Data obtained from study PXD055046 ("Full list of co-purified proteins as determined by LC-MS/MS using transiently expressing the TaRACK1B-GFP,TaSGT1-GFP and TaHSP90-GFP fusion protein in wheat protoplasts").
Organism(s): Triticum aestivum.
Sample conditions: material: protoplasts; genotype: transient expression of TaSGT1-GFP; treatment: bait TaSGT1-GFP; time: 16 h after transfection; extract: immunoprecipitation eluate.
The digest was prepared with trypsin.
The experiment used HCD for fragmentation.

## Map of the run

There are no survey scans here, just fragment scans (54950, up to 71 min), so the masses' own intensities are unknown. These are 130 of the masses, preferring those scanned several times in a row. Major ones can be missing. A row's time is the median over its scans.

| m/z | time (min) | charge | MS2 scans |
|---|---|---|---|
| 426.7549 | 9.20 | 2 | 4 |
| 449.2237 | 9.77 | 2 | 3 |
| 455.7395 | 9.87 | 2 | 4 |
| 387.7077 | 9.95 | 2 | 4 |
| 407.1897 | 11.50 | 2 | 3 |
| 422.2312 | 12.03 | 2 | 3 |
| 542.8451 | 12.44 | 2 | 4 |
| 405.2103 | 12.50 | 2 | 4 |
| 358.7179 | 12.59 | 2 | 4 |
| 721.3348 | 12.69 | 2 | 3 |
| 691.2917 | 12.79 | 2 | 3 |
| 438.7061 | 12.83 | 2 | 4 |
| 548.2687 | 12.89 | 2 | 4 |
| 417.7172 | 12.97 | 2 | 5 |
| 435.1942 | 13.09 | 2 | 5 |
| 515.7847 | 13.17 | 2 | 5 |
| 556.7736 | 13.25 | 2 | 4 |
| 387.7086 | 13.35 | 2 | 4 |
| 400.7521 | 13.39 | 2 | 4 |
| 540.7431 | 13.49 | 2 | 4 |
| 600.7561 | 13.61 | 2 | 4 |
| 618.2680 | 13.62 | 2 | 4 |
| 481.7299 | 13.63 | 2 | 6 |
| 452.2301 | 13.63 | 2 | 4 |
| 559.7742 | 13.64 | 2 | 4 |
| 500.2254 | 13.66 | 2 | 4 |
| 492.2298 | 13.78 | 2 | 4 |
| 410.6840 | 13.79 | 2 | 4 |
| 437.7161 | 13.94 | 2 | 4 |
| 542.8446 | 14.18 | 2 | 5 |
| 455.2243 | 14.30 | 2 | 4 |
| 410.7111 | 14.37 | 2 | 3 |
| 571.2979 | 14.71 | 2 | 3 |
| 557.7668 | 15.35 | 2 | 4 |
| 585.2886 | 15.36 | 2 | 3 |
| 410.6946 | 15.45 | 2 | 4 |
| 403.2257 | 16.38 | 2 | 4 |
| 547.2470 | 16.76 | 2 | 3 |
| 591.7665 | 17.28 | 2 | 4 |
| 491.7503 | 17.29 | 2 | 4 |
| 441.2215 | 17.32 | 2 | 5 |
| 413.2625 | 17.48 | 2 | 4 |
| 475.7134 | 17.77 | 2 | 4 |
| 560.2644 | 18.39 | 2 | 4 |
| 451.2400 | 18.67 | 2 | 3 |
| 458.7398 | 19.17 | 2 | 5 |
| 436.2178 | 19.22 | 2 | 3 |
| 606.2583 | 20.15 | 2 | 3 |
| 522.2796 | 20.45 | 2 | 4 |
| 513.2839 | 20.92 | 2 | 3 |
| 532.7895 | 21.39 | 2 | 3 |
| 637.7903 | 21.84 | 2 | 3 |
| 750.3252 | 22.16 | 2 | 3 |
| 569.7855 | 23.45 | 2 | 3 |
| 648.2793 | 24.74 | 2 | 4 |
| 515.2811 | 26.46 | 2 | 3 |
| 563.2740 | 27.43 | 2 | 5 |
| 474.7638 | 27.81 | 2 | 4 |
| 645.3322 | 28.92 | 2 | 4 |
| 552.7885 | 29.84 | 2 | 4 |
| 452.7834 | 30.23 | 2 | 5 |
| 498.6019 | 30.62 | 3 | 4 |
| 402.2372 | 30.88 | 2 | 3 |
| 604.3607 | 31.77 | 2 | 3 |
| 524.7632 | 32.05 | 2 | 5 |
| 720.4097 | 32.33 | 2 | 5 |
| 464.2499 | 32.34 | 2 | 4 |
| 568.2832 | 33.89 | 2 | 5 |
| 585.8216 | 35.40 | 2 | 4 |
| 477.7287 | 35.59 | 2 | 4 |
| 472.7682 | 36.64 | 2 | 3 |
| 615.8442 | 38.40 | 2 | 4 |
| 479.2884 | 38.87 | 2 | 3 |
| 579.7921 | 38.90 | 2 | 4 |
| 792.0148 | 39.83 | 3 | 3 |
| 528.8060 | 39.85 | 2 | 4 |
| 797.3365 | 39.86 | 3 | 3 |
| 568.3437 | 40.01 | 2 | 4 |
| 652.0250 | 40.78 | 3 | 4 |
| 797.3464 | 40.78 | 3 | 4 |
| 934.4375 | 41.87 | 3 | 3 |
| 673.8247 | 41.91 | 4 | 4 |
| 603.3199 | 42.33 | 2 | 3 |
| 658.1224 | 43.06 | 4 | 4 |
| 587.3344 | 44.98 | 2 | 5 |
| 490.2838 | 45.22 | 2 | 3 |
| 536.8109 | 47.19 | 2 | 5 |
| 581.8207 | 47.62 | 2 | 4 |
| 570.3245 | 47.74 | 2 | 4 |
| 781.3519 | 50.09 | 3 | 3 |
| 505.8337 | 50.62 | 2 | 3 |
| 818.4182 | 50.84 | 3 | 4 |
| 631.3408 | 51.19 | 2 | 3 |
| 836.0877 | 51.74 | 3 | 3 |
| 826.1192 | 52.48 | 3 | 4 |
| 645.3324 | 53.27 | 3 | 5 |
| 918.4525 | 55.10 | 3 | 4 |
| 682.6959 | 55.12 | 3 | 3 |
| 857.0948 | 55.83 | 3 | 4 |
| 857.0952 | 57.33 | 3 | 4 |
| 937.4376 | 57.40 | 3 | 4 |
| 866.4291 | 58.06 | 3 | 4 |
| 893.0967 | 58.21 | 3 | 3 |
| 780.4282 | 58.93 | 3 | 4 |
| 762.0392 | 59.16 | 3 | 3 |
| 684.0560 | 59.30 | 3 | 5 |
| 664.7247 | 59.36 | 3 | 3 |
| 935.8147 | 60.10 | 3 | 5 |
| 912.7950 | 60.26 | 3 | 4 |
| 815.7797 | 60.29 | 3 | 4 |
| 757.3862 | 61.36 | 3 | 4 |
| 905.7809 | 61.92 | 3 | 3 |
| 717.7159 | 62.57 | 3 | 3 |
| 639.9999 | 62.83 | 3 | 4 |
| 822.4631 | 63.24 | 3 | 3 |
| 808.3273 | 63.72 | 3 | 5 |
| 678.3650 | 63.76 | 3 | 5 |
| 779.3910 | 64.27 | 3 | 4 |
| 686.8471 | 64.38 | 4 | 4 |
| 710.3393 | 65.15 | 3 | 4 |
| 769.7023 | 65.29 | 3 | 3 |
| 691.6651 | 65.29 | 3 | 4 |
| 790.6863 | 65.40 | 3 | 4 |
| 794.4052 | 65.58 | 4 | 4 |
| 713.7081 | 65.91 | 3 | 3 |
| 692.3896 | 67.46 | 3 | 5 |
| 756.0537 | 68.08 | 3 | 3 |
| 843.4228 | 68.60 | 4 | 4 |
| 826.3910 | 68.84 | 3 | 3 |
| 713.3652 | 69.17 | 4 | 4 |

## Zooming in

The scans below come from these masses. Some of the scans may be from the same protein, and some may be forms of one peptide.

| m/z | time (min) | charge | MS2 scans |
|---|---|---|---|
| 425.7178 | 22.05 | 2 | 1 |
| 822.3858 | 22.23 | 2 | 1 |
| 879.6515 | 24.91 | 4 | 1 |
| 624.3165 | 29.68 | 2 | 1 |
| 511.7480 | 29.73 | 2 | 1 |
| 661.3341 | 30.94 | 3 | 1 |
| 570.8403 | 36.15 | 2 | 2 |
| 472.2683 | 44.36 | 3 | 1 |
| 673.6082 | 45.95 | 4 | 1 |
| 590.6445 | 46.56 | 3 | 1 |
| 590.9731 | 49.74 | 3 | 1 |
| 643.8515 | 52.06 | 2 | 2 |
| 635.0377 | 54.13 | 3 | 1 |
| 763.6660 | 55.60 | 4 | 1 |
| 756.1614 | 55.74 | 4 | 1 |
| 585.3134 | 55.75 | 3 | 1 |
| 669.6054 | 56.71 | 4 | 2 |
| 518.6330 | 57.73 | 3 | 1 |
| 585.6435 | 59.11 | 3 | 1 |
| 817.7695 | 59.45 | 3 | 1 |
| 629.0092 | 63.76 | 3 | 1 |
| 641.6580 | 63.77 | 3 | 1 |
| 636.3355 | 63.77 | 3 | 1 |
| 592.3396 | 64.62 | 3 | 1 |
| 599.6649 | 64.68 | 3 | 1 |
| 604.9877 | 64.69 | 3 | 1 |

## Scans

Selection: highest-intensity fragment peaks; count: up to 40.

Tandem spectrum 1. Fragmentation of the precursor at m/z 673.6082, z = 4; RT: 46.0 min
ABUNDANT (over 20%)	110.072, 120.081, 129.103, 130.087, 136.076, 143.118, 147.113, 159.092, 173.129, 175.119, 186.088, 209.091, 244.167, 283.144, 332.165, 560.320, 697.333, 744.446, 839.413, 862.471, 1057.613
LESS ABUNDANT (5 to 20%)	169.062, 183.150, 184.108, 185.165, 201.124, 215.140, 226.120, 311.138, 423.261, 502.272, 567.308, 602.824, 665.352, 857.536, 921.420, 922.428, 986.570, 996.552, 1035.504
Peptide candidates:
* NKPDHALVQM[Oxidation]ADGLQAELAIHYLK	highly likely
Identified fragments: 147.113 -> y1, 423.261 -> y3, 560.320 -> y4, 744.446 -> y6, 857.536 -> y7, 986.570 -> y8, 1057.613 -> y9, 332.165 -> b6 2+, 502.272 -> b9 2+, 697.333 -> b13 2+, 129.103 -> y1-H2O, 130.087 -> y1-NH3, 226.120 -> b2-NH3, 110.072 -> imm(H), 136.076 -> imm(Y)

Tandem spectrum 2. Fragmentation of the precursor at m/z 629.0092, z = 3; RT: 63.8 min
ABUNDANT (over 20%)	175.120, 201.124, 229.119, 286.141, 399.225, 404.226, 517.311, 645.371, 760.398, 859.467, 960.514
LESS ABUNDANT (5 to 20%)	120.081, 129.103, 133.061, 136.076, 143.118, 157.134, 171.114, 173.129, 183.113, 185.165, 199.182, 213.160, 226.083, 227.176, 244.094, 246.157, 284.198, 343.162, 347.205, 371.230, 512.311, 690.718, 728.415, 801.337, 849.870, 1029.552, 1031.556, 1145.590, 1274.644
Peptide candidates:
* DLGLLVENATVDQLGTAR	highly likely
Identified fragments: 175.120 -> y1, 246.157 -> y2, 347.205 -> y3, 404.226 -> y4, 517.311 -> y5, 645.371 -> y6, 760.398 -> y7, 859.467 -> y8, 960.514 -> y9, 1031.556 -> y10, 1145.590 -> y11, 1274.644 -> y12, 229.119 -> b2, 286.141 -> b3, 399.225 -> b4, 512.311 -> b5, 201.124 -> a2, 371.230 -> a4, 143.118 -> LG-CO internal, 171.114 -> LG internal, 185.165 -> LV-CO internal, 199.182 -> LL-CO internal, 213.160 -> LV internal, 226.083 -> EN-H2O internal, 227.176 -> LL internal, 244.094 -> EN internal, 284.198 -> LGL internal, 343.162 -> VEN internal

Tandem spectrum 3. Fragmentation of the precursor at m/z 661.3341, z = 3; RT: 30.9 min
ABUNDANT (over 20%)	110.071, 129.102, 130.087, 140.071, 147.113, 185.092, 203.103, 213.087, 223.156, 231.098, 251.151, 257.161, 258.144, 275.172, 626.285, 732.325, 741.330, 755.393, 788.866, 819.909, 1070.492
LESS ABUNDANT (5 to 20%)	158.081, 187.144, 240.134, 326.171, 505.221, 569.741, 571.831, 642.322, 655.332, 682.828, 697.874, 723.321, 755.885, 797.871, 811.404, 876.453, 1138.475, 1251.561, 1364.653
Peptide candidates:
* ETIEDHDERLGADIIQK	almost certain
Identified fragments: 147.113 -> y1, 275.172 -> y2, 571.831 -> y10 2+, 697.874 -> y12 2+, 755.393 -> y13 2+, 819.909 -> y14 2+, 876.453 -> y15 2+, 231.098 -> b2, 741.330 -> b13 2+, 797.871 -> b14 2+, 129.102 -> y1-H2O, 130.087 -> y1-NH3, 257.161 -> y2-H2O, 258.144 -> y2-NH3, 811.404 -> y14-NH3 2+, 213.087 -> b2-H2O, 326.171 -> b3-H2O, 732.325 -> b13-H2O 2+, 788.866 -> b14-H2O 2+, 203.103 -> a2, 655.332 -> parent-H2O 3+, 110.071 -> imm(H)

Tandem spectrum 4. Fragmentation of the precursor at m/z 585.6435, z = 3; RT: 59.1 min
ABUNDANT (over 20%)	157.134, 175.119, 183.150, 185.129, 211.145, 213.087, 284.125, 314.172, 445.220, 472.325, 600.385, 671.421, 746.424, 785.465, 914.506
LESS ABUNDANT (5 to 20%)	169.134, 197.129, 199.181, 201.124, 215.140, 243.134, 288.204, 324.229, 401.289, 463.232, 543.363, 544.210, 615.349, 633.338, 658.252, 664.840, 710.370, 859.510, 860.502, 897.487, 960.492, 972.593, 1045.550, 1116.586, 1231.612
Peptide candidates:
* AIELPDAMENAGAALIR	highly likely
Identified fragments: 175.119 -> y1, 288.204 -> y2, 401.289 -> y3, 472.325 -> y4, 543.363 -> y5, 600.385 -> y6, 671.421 -> y7, 785.465 -> y8, 914.506 -> y9, 1045.550 -> y10, 1116.586 -> y11, 1231.612 -> y12, 664.840 -> y13 2+, 185.129 -> b2, 314.172 -> b3, 710.370 -> b7, 897.487 -> y9-NH3, 157.134 -> a2, 183.150 -> LP-CO internal, 211.145 -> LP internal, 213.087 -> PD internal, 215.140 -> IE-CO internal, 243.134 -> IE internal, 284.125 -> PDA internal, 544.210 -> PDAME internal, 658.252 -> PDAMEN internal

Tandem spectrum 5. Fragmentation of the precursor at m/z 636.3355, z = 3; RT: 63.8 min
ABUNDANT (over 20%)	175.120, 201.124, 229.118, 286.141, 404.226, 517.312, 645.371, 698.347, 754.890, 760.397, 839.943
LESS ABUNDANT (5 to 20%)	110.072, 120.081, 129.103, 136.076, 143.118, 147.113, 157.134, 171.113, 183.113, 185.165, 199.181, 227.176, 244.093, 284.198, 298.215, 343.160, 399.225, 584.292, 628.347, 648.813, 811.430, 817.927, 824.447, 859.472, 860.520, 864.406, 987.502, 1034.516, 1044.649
Compared with scan 2, this peptide measures about 21.98 Da heavier. Recurring here: that scan's b3, b4, y1, y4, y5, y6, y7 and y8.
Peptide candidates:
* DLGLLVENATVDQLGTAR, carrying a sodium ion in place of a proton (+21.982 Da) at an undetermined site	highly likely
Identified fragments: 175.120 -> y1, 404.226 -> y4, 517.312 -> y5, 645.371 -> y6, 760.397 -> y7, 859.472 -> y8, 648.813 -> y12 2+, 698.347 -> y13 2+, 754.890 -> y14 2+, 811.430 -> y15 2+, 839.943 -> y16 2+, 229.118 -> b2, 286.141 -> b3, 399.225 -> b4, 628.347 -> y6-NH3, 201.124 -> a2, 143.118 -> LG-CO internal, 171.113 -> LG internal, 199.181 -> LL-CO internal, 227.176 -> LL internal, 244.093 -> DQ internal, 284.198 -> LGL internal, 343.160 -> VDQ internal

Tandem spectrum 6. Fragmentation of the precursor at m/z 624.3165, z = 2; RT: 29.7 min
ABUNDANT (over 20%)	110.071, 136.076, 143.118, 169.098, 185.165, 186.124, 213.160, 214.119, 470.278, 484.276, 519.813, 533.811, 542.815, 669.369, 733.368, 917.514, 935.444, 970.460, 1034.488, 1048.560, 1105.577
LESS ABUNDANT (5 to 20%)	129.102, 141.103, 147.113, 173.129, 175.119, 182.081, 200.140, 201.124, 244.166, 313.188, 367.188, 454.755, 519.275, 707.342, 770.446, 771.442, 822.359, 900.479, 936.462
Peptide candidates:
* NVVLDEYGNPK	almost certain
Identified fragments: 147.113 -> y1, 244.166 -> y2, 707.342 -> y6, 822.359 -> y7, 935.444 -> y8, 214.119 -> b2, 313.188 -> b3, 129.102 -> y1-H2O, 186.124 -> a2, 136.076 -> imm(Y)

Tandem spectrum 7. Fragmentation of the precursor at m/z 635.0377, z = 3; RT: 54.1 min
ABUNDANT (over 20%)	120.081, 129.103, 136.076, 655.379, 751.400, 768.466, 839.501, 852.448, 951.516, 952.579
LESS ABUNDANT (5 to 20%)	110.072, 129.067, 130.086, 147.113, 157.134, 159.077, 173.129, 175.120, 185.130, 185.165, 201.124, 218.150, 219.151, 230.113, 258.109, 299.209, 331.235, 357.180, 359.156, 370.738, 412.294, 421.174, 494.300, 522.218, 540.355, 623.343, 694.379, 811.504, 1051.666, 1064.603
Peptide candidates:
* KAVLQDIAIVTGAEYLAK	almost certain
Identified fragments: 147.113 -> y1, 218.150 -> y2, 331.235 -> y3, 494.300 -> y4, 623.343 -> y5, 694.379 -> y6, 751.400 -> y7, 852.448 -> y8, 951.516 -> y9, 1064.603 -> y10, 299.209 -> b3, 412.294 -> b4, 540.355 -> b5, 655.379 -> b6, 768.466 -> b7, 839.501 -> b8, 952.579 -> b9, 129.103 -> y1-H2O, 130.086 -> y1-NH3, 201.124 -> y2-NH3, 811.504 -> a8, 129.067 -> GA internal, 157.134 -> IA-CO internal, 159.077 -> TG internal, 185.130 -> IA internal, 230.113 -> TGA internal, 258.109 -> GAE internal, 357.180 -> LQD internal, 359.156 -> TGAE internal, 421.174 -> GAEY internal, 136.076 -> imm(Y), 219.151 -> y2 M+1

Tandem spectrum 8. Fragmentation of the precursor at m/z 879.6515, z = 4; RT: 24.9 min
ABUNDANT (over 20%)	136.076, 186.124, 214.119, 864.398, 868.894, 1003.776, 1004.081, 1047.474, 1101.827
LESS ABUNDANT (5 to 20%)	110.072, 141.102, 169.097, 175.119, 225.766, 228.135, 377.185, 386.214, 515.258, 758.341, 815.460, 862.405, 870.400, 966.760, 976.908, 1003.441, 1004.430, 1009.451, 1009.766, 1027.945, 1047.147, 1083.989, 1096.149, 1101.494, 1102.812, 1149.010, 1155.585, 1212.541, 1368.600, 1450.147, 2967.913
Peptide candidates:
* NVYLQYSSHQELTTDQSSHGRNPDQDEPNR	highly likely
Identified fragments: 175.119 -> y1, 386.214 -> y3, 515.258 -> y4, 758.341 -> y6, 868.894 -> y15 2+, 976.908 -> y17 2+, 1083.989 -> y19 2+, 1212.541 -> y21 2+, 966.760 -> y25 3+, 1009.451 -> y26 3+, 1047.147 -> y27 3+, 1101.494 -> y28 3+, 214.119 -> b2, 377.185 -> b3, 186.124 -> a2, 110.072 -> imm(H), 136.076 -> imm(Y), 1047.474 -> y27 3+ M+1, 1101.827 -> y28 3+ M+1

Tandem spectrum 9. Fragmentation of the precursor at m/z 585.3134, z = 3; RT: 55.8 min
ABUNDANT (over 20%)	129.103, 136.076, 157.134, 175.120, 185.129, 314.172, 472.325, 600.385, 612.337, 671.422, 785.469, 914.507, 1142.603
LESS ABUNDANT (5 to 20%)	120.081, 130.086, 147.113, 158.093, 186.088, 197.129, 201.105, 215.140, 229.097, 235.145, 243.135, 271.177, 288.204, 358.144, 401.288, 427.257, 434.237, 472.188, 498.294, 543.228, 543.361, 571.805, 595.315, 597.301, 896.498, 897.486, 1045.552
Peptide candidates:
* AIELANPMENAGAALIR	almost certain
Identified fragments: 175.120 -> y1, 288.204 -> y2, 401.288 -> y3, 472.325 -> y4, 543.361 -> y5, 600.385 -> y6, 671.422 -> y7, 785.469 -> y8, 914.507 -> y9, 1045.552 -> y10, 1142.603 -> y11, 571.805 -> y11 2+, 185.129 -> b2, 314.172 -> b3, 427.257 -> b4, 498.294 -> b5, 612.337 -> b6, 158.093 -> y1-NH3, 271.177 -> y2-NH3, 896.498 -> y9-H2O, 897.486 -> y9-NH3, 595.315 -> b6-NH3, 157.134 -> a2, 186.088 -> AN internal, 215.140 -> IE-CO internal, 243.135 -> IE internal, 358.144 -> PME internal, 472.188 -> NPME internal, 543.228 -> PMENA internal

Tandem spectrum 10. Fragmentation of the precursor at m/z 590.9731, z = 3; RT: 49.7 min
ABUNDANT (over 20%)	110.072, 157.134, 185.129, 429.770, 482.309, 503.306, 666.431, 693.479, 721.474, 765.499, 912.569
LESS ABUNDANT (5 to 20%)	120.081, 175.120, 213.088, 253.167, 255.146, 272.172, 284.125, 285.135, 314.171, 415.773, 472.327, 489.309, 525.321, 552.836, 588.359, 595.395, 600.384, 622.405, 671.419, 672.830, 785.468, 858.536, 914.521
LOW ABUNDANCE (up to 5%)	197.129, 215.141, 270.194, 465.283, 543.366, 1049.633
Relative to scan 4, this peptide measures about 15.99 Da heavier. Recurring here: that scan's b3, y1, y4, y5, y6, y7, y8 and y9. Shifted by that mass, divided by the ion's charge: scan 4's y13 2+ to 672.830.
Peptide candidates:
* AIELPDAM[Oxidation]ENAGAALIR	highly likely
Identified fragments: 175.120 -> y1, 472.327 -> y4, 543.366 -> y5, 600.384 -> y6, 671.419 -> y7, 785.468 -> y8, 914.521 -> y9, 672.830 -> y13 2+, 185.129 -> b2, 314.171 -> b3, 270.194 -> y2-H2O, 157.134 -> a2

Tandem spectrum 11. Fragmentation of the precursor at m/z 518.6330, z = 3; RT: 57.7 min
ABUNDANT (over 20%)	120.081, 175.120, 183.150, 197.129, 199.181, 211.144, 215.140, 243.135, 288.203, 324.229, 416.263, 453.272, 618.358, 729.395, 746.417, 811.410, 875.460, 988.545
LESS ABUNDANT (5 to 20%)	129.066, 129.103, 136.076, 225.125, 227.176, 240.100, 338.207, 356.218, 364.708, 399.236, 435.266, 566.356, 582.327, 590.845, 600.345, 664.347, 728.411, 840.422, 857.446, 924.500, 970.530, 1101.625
Peptide candidates:
* EIIPLLEQTTQLR	more likely than not
* EILPLLEQTTQLR	less likely
The sequence fits with Ile and with Leu.
Identified fragments (first sequence): 175.120 -> y1, 288.203 -> y2, 416.263 -> y3, 618.358 -> y5, 746.417 -> y6, 875.460 -> y7, 988.545 -> y8, 1101.625 -> y9, 243.135 -> b2, 356.218 -> b3, 453.272 -> b4, 566.356 -> b5, 399.236 -> y3-NH3, 600.345 -> y5-H2O, 728.411 -> y6-H2O, 729.395 -> y6-NH3, 364.708 -> y6-H2O 2+, 857.446 -> y7-H2O, 970.530 -> y8-H2O, 590.845 -> y10-H2O 2+, 225.125 -> b2-H2O, 338.207 -> b3-H2O, 215.140 -> a2, 183.150 -> IP-CO internal, 199.181 -> II-CO internal, 211.144 -> IP internal, 227.176 -> II internal, 324.229 -> IIP internal

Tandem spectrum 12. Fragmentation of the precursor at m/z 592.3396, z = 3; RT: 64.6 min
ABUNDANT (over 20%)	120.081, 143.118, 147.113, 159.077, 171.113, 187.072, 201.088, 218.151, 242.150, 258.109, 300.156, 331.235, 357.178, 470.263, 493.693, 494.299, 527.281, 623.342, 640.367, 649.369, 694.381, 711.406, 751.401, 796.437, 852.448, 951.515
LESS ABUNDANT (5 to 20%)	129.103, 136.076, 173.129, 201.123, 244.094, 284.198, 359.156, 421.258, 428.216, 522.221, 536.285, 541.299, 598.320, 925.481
Against scan 7, this peptide measures about 128.09 Da lighter. Shared peaks include scan 7's y2, y3, y4, y5, y6, y7, y8 and y9. Shifted by that mass: that scan's b3 to 171.113 (b2 here), b4 to 284.198 (b3 here), b6 to 527.281 (b5 here), b7 to 640.367 (b6 here), b8 to 711.406 (b7 here).
Peptide candidates:
* AVLQDIAIVTGAEYLAK	highly likely
Identified fragments: 147.113 -> y1, 218.151 -> y2, 331.235 -> y3, 494.299 -> y4, 623.342 -> y5, 694.381 -> y6, 751.401 -> y7, 852.448 -> y8, 951.515 -> y9, 171.113 -> b2, 284.198 -> b3, 527.281 -> b5, 640.367 -> b6, 711.406 -> b7, 129.103 -> y1-H2O, 201.123 -> y2-NH3, 143.118 -> a2, 159.077 -> TG internal, 201.088 -> AE internal, 242.150 -> LQ internal, 244.094 -> QD internal, 300.156 -> DIA internal, 357.178 -> LQD internal, 359.156 -> TGAE internal, 428.216 -> QDIA internal, 470.263 -> LQDI internal, 136.076 -> imm(Y)
Apparently also in the isolation window: DAAEFLDVFR (2+, m/z 591.79): 187.072 -> b2, 258.109 -> b3, 421.258 -> y3, 536.285 -> y4, 649.369 -> y5, 796.437 -> y6, 925.481 -> y7

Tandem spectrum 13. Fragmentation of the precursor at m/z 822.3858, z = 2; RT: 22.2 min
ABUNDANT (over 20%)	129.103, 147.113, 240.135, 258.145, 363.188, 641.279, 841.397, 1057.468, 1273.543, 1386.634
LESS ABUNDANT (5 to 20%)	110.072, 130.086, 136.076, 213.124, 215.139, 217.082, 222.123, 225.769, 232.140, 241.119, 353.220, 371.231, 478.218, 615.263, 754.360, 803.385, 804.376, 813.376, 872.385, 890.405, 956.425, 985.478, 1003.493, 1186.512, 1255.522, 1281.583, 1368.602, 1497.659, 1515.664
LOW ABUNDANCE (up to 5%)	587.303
Peptide candidates:
* KELSETDSIYDSEK	almost certain
Identified fragments: 147.113 -> y1, 363.188 -> y3, 478.218 -> y4, 641.279 -> y5, 754.360 -> y6, 841.397 -> y7, 956.425 -> y8, 1057.468 -> y9, 1186.512 -> y10, 1273.543 -> y11, 1386.634 -> y12, 1515.664 -> y13, 258.145 -> b2, 371.231 -> b3, 587.303 -> b5, 803.385 -> b7, 890.405 -> b8, 1003.493 -> b9, 1281.583 -> b11, 1368.602 -> b12, 1497.659 -> b13, 129.103 -> y1-H2O, 130.086 -> y1-NH3, 1255.522 -> y11-H2O, 240.135 -> b2-H2O, 241.119 -> b2-NH3, 353.220 -> b3-H2O, 985.478 -> b9-H2O, 813.376 -> parent-H2O 2+, 217.082 -> SE internal, 136.076 -> imm(Y)

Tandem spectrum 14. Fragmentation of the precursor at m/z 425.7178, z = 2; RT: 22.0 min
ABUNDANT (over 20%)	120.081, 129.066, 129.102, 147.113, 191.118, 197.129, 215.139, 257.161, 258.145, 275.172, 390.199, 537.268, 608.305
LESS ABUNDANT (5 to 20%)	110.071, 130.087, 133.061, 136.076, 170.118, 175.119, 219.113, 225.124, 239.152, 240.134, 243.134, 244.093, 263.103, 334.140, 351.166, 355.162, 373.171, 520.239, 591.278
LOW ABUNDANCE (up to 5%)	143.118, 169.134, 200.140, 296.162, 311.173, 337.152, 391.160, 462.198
Peptide candidates:
* EIAFDQK	almost certain
Identified fragments: 147.113 -> y1, 275.172 -> y2, 390.199 -> y3, 537.268 -> y4, 608.305 -> y5, 243.134 -> b2, 129.102 -> y1-H2O, 130.087 -> y1-NH3, 257.161 -> y2-H2O, 258.145 -> y2-NH3, 373.171 -> y3-NH3, 520.239 -> y4-NH3, 591.278 -> y5-NH3, 225.124 -> b2-H2O, 296.162 -> b3-H2O, 215.139 -> a2, 191.118 -> AF-CO internal, 219.113 -> AF internal, 244.093 -> DQ internal, 263.103 -> FD internal, 334.140 -> AFD internal, 391.160 -> FDQ internal, 462.198 -> AFDQ internal, 120.081 -> imm(F)

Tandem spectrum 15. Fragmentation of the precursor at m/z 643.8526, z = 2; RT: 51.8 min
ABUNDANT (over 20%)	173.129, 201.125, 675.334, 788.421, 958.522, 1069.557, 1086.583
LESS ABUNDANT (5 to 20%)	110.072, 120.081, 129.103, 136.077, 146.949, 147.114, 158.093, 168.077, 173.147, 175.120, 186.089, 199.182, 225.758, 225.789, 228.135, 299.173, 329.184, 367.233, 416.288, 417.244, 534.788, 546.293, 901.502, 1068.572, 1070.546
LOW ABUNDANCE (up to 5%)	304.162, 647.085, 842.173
Peptide candidates:
* TVQGLIEELER	almost certain
Identified fragments: 175.120 -> y1, 304.162 -> y2, 417.244 -> y3, 546.293 -> y4, 675.334 -> y5, 788.421 -> y6, 901.502 -> y7, 958.522 -> y8, 1086.583 -> y9, 201.125 -> b2, 329.184 -> b3, 158.093 -> y1-NH3, 1068.572 -> y9-H2O, 1069.557 -> y9-NH3, 534.788 -> y9-H2O 2+, 173.129 -> a2, 186.089 -> QG internal, 228.135 -> VQ internal, 299.173 -> QGL internal

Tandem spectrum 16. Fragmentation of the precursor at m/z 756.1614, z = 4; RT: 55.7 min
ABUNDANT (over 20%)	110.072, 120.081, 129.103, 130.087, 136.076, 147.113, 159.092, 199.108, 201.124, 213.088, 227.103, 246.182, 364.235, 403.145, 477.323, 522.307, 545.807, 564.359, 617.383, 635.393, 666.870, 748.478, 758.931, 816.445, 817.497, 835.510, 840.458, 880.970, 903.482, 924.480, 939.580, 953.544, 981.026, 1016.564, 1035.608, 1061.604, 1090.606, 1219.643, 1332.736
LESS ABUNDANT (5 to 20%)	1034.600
Peptide candidates:
* IIHISALSPEISEDAILEHLGEHGTIVK	almost certain
Identified fragments: 147.113 -> y1, 246.182 -> y2, 840.458 -> y8, 953.544 -> y9, 1090.606 -> y10, 545.807 -> y10 2+, 1219.643 -> y11, 1332.736 -> y12, 666.870 -> y12 2+, 758.931 -> y14 2+, 816.445 -> y15 2+, 880.970 -> y16 2+, 924.480 -> y17 2+, 981.026 -> y18 2+, 364.235 -> b3, 477.323 -> b4, 564.359 -> b5, 635.393 -> b6, 748.478 -> b7, 835.510 -> b8, 1061.604 -> b10, 129.103 -> y1-H2O, 130.087 -> y1-NH3, 617.383 -> b6-H2O, 817.497 -> b8-H2O, 522.307 -> b10-H2O 2+, 199.108 -> PE-CO internal, 201.124 -> IS internal, 227.103 -> PE internal, 403.145 -> SEDA internal, 110.072 -> imm(H)

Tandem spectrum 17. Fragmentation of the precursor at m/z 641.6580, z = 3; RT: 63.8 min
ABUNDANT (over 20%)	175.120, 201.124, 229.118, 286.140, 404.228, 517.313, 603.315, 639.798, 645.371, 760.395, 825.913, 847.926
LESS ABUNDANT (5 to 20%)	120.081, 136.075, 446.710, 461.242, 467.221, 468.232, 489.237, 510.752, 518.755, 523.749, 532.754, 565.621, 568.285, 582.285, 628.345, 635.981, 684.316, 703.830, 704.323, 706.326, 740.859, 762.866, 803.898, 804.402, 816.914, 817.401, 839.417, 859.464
Compared with scan 2, the neutral mass is about 37.95 Da heavier. The peaks in common include scan 2's b2, b3, y1, y4, y5, y6, y7 and y8.
Peptide candidates:
* DLGLLVENATVDQLGTAR and a potassium ion in place of a proton (+37.956 Da), position not fixed by the fragments	highly likely
Identified fragments: 175.120 -> y1, 404.228 -> y4, 517.313 -> y5, 645.371 -> y6, 760.395 -> y7, 859.464 -> y8, 706.326 -> y13 2+, 762.866 -> y14 2+, 847.926 -> y16 2+, 565.621 -> y16 3+, 603.315 -> y17 3+, 229.118 -> b2, 286.140 -> b3, 628.345 -> y6-NH3, 839.417 -> y16-NH3 2+, 201.124 -> a2, 635.981 -> parent-NH3 3+

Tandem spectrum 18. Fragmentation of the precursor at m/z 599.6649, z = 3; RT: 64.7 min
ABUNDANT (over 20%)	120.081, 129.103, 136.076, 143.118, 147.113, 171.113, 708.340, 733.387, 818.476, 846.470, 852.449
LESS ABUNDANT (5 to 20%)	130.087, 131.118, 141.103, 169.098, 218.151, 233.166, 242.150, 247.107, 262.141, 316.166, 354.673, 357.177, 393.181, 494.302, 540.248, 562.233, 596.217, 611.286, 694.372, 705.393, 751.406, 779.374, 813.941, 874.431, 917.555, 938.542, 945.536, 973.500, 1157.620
Peptide candidates: unknown

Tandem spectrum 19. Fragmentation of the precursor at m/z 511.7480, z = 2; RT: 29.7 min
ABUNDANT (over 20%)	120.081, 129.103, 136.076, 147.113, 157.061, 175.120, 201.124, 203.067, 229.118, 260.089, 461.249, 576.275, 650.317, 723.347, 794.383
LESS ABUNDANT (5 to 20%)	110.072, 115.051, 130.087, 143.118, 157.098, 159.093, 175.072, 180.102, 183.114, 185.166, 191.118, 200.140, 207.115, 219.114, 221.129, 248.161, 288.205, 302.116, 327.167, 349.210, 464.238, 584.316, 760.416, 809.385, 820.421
Peptide candidates:
* DIAFDQASR	almost certain
Identified fragments: 175.120 -> y1, 461.249 -> y4, 576.275 -> y5, 723.347 -> y6, 794.383 -> y7, 229.118 -> b2, 201.124 -> a2, 191.118 -> AF-CO internal, 219.114 -> AF internal, 120.081 -> imm(F)

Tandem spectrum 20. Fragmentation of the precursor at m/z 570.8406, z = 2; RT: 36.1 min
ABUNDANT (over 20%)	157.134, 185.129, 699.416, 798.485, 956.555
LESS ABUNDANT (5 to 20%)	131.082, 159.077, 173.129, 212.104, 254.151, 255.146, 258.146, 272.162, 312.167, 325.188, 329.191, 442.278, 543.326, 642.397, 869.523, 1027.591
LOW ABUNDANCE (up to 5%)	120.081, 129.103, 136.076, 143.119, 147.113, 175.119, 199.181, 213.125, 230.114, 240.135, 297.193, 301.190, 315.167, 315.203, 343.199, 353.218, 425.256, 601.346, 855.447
Peptide candidates:
* LASAVGVTLGPR	almost certain
Identified fragments: 175.119 -> y1, 329.191 -> y3, 442.278 -> y4, 543.326 -> y5, 642.397 -> y6, 798.485 -> y8, 956.555 -> y10, 1027.591 -> y11, 185.129 -> b2, 272.162 -> b3, 343.199 -> b4, 255.146 -> y2-NH3, 312.167 -> y3-NH3, 425.256 -> y4-NH3, 254.151 -> b3-H2O, 325.188 -> b4-H2O, 157.134 -> a2, 315.203 -> a4, 131.082 -> AS-CO internal, 159.077 -> AS internal, 212.104 -> ASA-H2O internal, 230.114 -> ASA internal, 240.135 -> SAV-H2O internal, 258.146 -> SAV internal, 315.167 -> SAVG internal

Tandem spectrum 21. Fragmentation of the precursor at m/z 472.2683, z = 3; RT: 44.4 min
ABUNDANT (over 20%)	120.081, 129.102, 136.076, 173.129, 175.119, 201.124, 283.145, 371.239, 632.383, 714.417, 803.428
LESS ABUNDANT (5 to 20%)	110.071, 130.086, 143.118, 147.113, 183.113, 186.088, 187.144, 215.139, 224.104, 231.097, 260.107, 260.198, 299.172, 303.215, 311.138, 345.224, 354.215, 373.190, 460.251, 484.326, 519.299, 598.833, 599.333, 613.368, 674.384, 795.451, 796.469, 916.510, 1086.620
Against scan 15, this peptide measures about 128.09 Da heavier. The peaks in common include scan 15's b2. Shifted by that mass: scan 15's y1 to 303.215 (y2 here), y4 to 674.384 (y5 here), y5 to 803.428 (y6 here), y6 to 916.510 (y7 here), y8 to 1086.620 (y9 here).
Peptide candidates:
* TVQGLIEELERK	almost certain
Identified fragments: 147.113 -> y1, 303.215 -> y2, 674.384 -> y5, 803.428 -> y6, 916.510 -> y7, 1086.620 -> y9, 201.124 -> b2, 129.102 -> y1-H2O, 130.086 -> y1-NH3, 598.833 -> y10-H2O 2+, 599.333 -> y10-NH3 2+, 183.113 -> b2-H2O, 173.129 -> a2, 299.172 -> QGL internal

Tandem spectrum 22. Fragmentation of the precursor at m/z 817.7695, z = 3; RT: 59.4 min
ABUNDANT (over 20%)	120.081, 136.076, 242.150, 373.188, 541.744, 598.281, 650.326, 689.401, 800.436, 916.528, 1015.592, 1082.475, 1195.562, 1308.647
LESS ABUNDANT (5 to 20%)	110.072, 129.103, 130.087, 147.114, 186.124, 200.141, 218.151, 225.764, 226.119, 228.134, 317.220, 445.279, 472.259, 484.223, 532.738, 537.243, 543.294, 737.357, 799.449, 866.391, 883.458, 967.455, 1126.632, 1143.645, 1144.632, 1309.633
Peptide candidates:
* NVGHEISETDLLQVVQPFGAVAK	almost certain
Identified fragments: 147.114 -> y1, 218.151 -> y2, 317.220 -> y3, 445.279 -> y5, 689.401 -> y7, 916.528 -> y9, 1015.592 -> y10, 1143.645 -> y11, 537.243 -> b5, 650.326 -> b6, 737.357 -> b7, 866.391 -> b8, 967.455 -> b9, 484.223 -> b9 2+, 1082.475 -> b10, 541.744 -> b10 2+, 1195.562 -> b11, 598.281 -> b11 2+, 1308.647 -> b12, 129.103 -> y1-H2O, 130.087 -> y1-NH3, 200.141 -> y2-H2O, 800.436 -> y8-NH3, 1126.632 -> y11-NH3, 532.738 -> b10-H2O 2+, 186.124 -> a2, 226.119 -> QP internal, 228.134 -> QV internal, 242.150 -> LQ internal, 373.188 -> QPF internal, 472.259 -> VQPF internal, 543.294 -> PFGAVA internal, 110.072 -> imm(H), 120.081 -> imm(F)

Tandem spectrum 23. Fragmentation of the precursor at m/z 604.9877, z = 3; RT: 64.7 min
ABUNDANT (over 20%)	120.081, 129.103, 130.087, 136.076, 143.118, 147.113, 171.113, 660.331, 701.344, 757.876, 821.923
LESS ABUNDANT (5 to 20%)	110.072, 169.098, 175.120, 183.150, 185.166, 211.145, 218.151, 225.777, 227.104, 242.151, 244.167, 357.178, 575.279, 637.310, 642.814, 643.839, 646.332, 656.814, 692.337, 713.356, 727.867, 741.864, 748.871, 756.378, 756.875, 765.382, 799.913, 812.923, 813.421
Peptide candidates:
* AVLQDIAIVTGAEYLAK with a potassium ion in place of a proton (+37.956 Da); the site is not settled	about even
* GILGM[Oxidation]NLGRFSFASQAK	less likely
More than one peptide fits the precursor and some of the fragments.
Identified fragments (first sequence): 147.113 -> y1, 218.151 -> y2, 701.344 -> y13 2+, 765.382 -> y14 2+, 821.923 -> y15 2+, 171.113 -> b2, 129.103 -> y1-H2O, 130.087 -> y1-NH3, 692.337 -> y13-H2O 2+, 756.378 -> y14-H2O 2+, 756.875 -> y14-NH3 2+, 812.923 -> y15-H2O 2+, 813.421 -> y15-NH3 2+, 143.118 -> a2, 242.151 -> LQ internal, 136.076 -> imm(Y)

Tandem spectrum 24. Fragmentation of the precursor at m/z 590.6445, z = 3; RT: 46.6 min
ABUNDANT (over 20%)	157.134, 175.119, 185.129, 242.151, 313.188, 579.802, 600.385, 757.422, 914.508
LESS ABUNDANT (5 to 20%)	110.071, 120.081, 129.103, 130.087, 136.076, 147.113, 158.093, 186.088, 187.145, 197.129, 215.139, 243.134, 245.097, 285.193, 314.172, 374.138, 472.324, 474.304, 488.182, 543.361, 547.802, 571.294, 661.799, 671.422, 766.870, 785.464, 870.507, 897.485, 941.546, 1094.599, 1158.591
Relative to scan 9, this peptide measures about 15.99 Da heavier. The peaks in common include scan 9's b3, y1, y4, y5, y6, y7, y8 and y9. Shifted by that mass, divided by the ion's charge: scan 9's y11 to 1158.591, y11 2+ to 579.802.
Peptide candidates:
* AIELANPM[Oxidation]ENAGAALIR	almost certain
Identified fragments: 175.119 -> y1, 472.324 -> y4, 543.361 -> y5, 600.385 -> y6, 671.422 -> y7, 785.464 -> y8, 914.508 -> y9, 1158.591 -> y11, 579.802 -> y11 2+, 185.129 -> b2, 314.172 -> b3, 158.093 -> y1-NH3, 897.485 -> y9-NH3, 1094.599 -> y11-CH4SO, 547.802 -> y11-CH4SO 2+, 571.294 -> y11-NH3 2+, 157.134 -> a2, 186.088 -> AN internal, 215.139 -> IE-CO internal, 243.134 -> IE internal, 245.097 -> PM[Oxidation] internal, 313.188 -> GAAL internal, 374.138 -> PM[Oxidation]E internal, 488.182 -> NPM[Oxidation]E internal

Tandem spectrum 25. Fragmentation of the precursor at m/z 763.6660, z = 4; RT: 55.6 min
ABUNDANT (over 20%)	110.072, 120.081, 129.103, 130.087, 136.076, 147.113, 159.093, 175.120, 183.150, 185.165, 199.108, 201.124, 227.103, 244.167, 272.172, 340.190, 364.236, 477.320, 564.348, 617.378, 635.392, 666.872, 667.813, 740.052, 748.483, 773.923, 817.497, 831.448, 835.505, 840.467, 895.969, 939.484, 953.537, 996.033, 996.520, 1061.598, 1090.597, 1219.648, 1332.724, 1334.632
Peptide candidates:
* IIHISALSPEISEDTILEHLGEHGTIVK	almost certain
Identified fragments: 147.113 -> y1, 840.467 -> y8, 953.537 -> y9, 1090.597 -> y10, 1219.648 -> y11, 1332.724 -> y12, 666.872 -> y12 2+, 773.923 -> y14 2+, 831.448 -> y15 2+, 895.969 -> y16 2+, 939.484 -> y17 2+, 996.033 -> y18 2+, 364.236 -> b3, 477.320 -> b4, 564.348 -> b5, 635.392 -> b6, 748.483 -> b7, 835.505 -> b8, 1061.598 -> b10, 129.103 -> y1-H2O, 130.087 -> y1-NH3, 617.378 -> b6-H2O, 817.497 -> b8-H2O, 199.108 -> PE-CO internal, 201.124 -> IS internal, 227.103 -> PE internal, 340.190 -> PEI internal, 110.072 -> imm(H)

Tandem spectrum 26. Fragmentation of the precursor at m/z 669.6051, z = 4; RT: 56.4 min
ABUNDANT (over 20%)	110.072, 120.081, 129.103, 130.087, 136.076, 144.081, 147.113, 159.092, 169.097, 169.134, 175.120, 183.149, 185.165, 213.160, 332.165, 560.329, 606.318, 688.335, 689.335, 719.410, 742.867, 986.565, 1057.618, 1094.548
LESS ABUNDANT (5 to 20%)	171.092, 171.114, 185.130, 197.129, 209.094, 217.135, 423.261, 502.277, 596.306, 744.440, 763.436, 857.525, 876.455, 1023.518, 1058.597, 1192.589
Against scan 1, the neutral mass is about 16.01 Da lighter. Shared peaks include scan 1's b9 2+, y1, y3, y4, y6, y7, y8 and y9. Moved by the same mass, divided by the ion's charge: that scan's b13 2+ to 689.335.
Peptide candidates:
* NKPDHALVQMADGLQAELAIHYLK	highly likely
Identified fragments: 147.113 -> y1, 423.261 -> y3, 560.329 -> y4, 744.440 -> y6, 857.525 -> y7, 986.565 -> y8, 1057.618 -> y9, 332.165 -> b6 2+, 502.277 -> b9 2+, 689.335 -> b13 2+, 129.103 -> y1-H2O, 130.087 -> y1-NH3, 110.072 -> imm(H), 136.076 -> imm(Y)

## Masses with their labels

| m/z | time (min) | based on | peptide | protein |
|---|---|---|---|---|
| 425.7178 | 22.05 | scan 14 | EIAFDQK | RuBisCO large subunit-binding protein subunit alpha, chloroplastic (P08823) |
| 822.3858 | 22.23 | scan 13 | KELSETDSIYDSEK | RuBisCO large subunit-binding protein subunit alpha, chloroplastic (P08823) |
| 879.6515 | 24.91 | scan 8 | NVYLQYSSHQELTTDQSSHGRNPDQDEPNR | RRM domain-containing protein (A0A9R1FA69) |
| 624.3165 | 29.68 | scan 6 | NVVLDEYGNPK | RuBisCO large subunit-binding protein subunit alpha, chloroplastic (P08823) |
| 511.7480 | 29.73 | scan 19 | DIAFDQASR | a variant or close relative of RuBisCO large subunit-binding protein subunit alpha, chloroplastic (P08823) |
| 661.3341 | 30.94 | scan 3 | ETIEDHDERLGADIIQK | RuBisCO large subunit-binding protein subunit alpha, chloroplastic (P08823) |
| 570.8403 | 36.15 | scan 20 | LASAVGVTLGPR | a variant or close relative of RuBisCO large subunit-binding protein subunit alpha, chloroplastic (P08823) |
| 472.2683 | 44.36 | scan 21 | TVQGLIEELERK | RuBisCO large subunit-binding protein subunit alpha, chloroplastic (P08823) |
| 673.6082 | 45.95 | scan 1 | NKPDHALVQM[Oxidation]ADGLQAELAIHYLK | RRM domain-containing protein (A0A9R1FA69) |
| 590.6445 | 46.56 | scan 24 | AIELANPM[Oxidation]ENAGAALIR | RuBisCO large subunit-binding protein subunit alpha, chloroplastic (P08823) |
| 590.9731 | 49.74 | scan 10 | AIELPDAM[Oxidation]ENAGAALIR | - |
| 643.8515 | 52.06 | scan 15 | TVQGLIEELER | RuBisCO large subunit-binding protein subunit alpha, chloroplastic (P08823) |
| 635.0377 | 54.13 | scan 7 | KAVLQDIAIVTGAEYLAK | RuBisCO large subunit-binding protein subunit alpha, chloroplastic (P08823) |
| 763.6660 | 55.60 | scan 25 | IIHISALSPEISEDTILEHLGEHGTIVK | RRM domain-containing protein (A0A9R1FA69) |
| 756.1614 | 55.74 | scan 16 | IIHISALSPEISEDAILEHLGEHGTIVK | a variant or close relative of RRM domain-containing protein (A0A9R1FA69) |
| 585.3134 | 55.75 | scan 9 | AIELANPMENAGAALIR | RuBisCO large subunit-binding protein subunit alpha, chloroplastic (P08823) |
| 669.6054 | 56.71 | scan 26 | NKPDHALVQMADGLQAELAIHYLK | RRM domain-containing protein (A0A9R1FA69) |
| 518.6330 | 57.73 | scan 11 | EIIPLLEQTTQLR (I or L uncertain) | RuBisCO large subunit-binding protein subunit alpha, chloroplastic (P08823) |
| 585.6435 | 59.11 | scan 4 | AIELPDAMENAGAALIR | - |
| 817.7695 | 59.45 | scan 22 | NVGHEISETDLLQVVQPFGAVAK | RRM domain-containing protein (A0A9R1FA69) |
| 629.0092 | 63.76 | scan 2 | DLGLLVENATVDQLGTAR | RuBisCO large subunit-binding protein subunit alpha, chloroplastic (P08823) |
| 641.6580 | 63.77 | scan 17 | DLGLLVENATVDQLGTAR plus a potassium ion in place of a proton (+37.956 Da), site not determined | RuBisCO large subunit-binding protein subunit alpha, chloroplastic (P08823) |
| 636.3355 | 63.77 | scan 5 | DLGLLVENATVDQLGTAR with a sodium ion in place of a proton (+21.982 Da) (unlocalised) | RuBisCO large subunit-binding protein subunit alpha, chloroplastic (P08823) |
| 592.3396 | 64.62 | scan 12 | AVLQDIAIVTGAEYLAK | RuBisCO large subunit-binding protein subunit alpha, chloroplastic (P08823) |
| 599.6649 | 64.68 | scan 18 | unlabelled | - |
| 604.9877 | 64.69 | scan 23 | AVLQDIAIVTGAEYLAK and a potassium ion in place of a proton (+37.956 Da), position not fixed by the fragments (only a guess) | RuBisCO large subunit-binding protein subunit alpha, chloroplastic (P08823), if the peptide is right |

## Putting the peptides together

- Scans 1, 8, 16, 22, 25 and 26: 5 peptides of RRM domain-containing protein (CFC21_037091, A0A9R1FA69) or of its close relatives.
- Scans 2, 3, 5, 6, 7, 9, 11, 12, 13, 14, 15, 17, 19, 20, 21 and 24: 13 peptides of RuBisCO large subunit-binding protein subunit alpha, chloroplastic (P08823) or of its close relatives. Scan 23 may belong here too.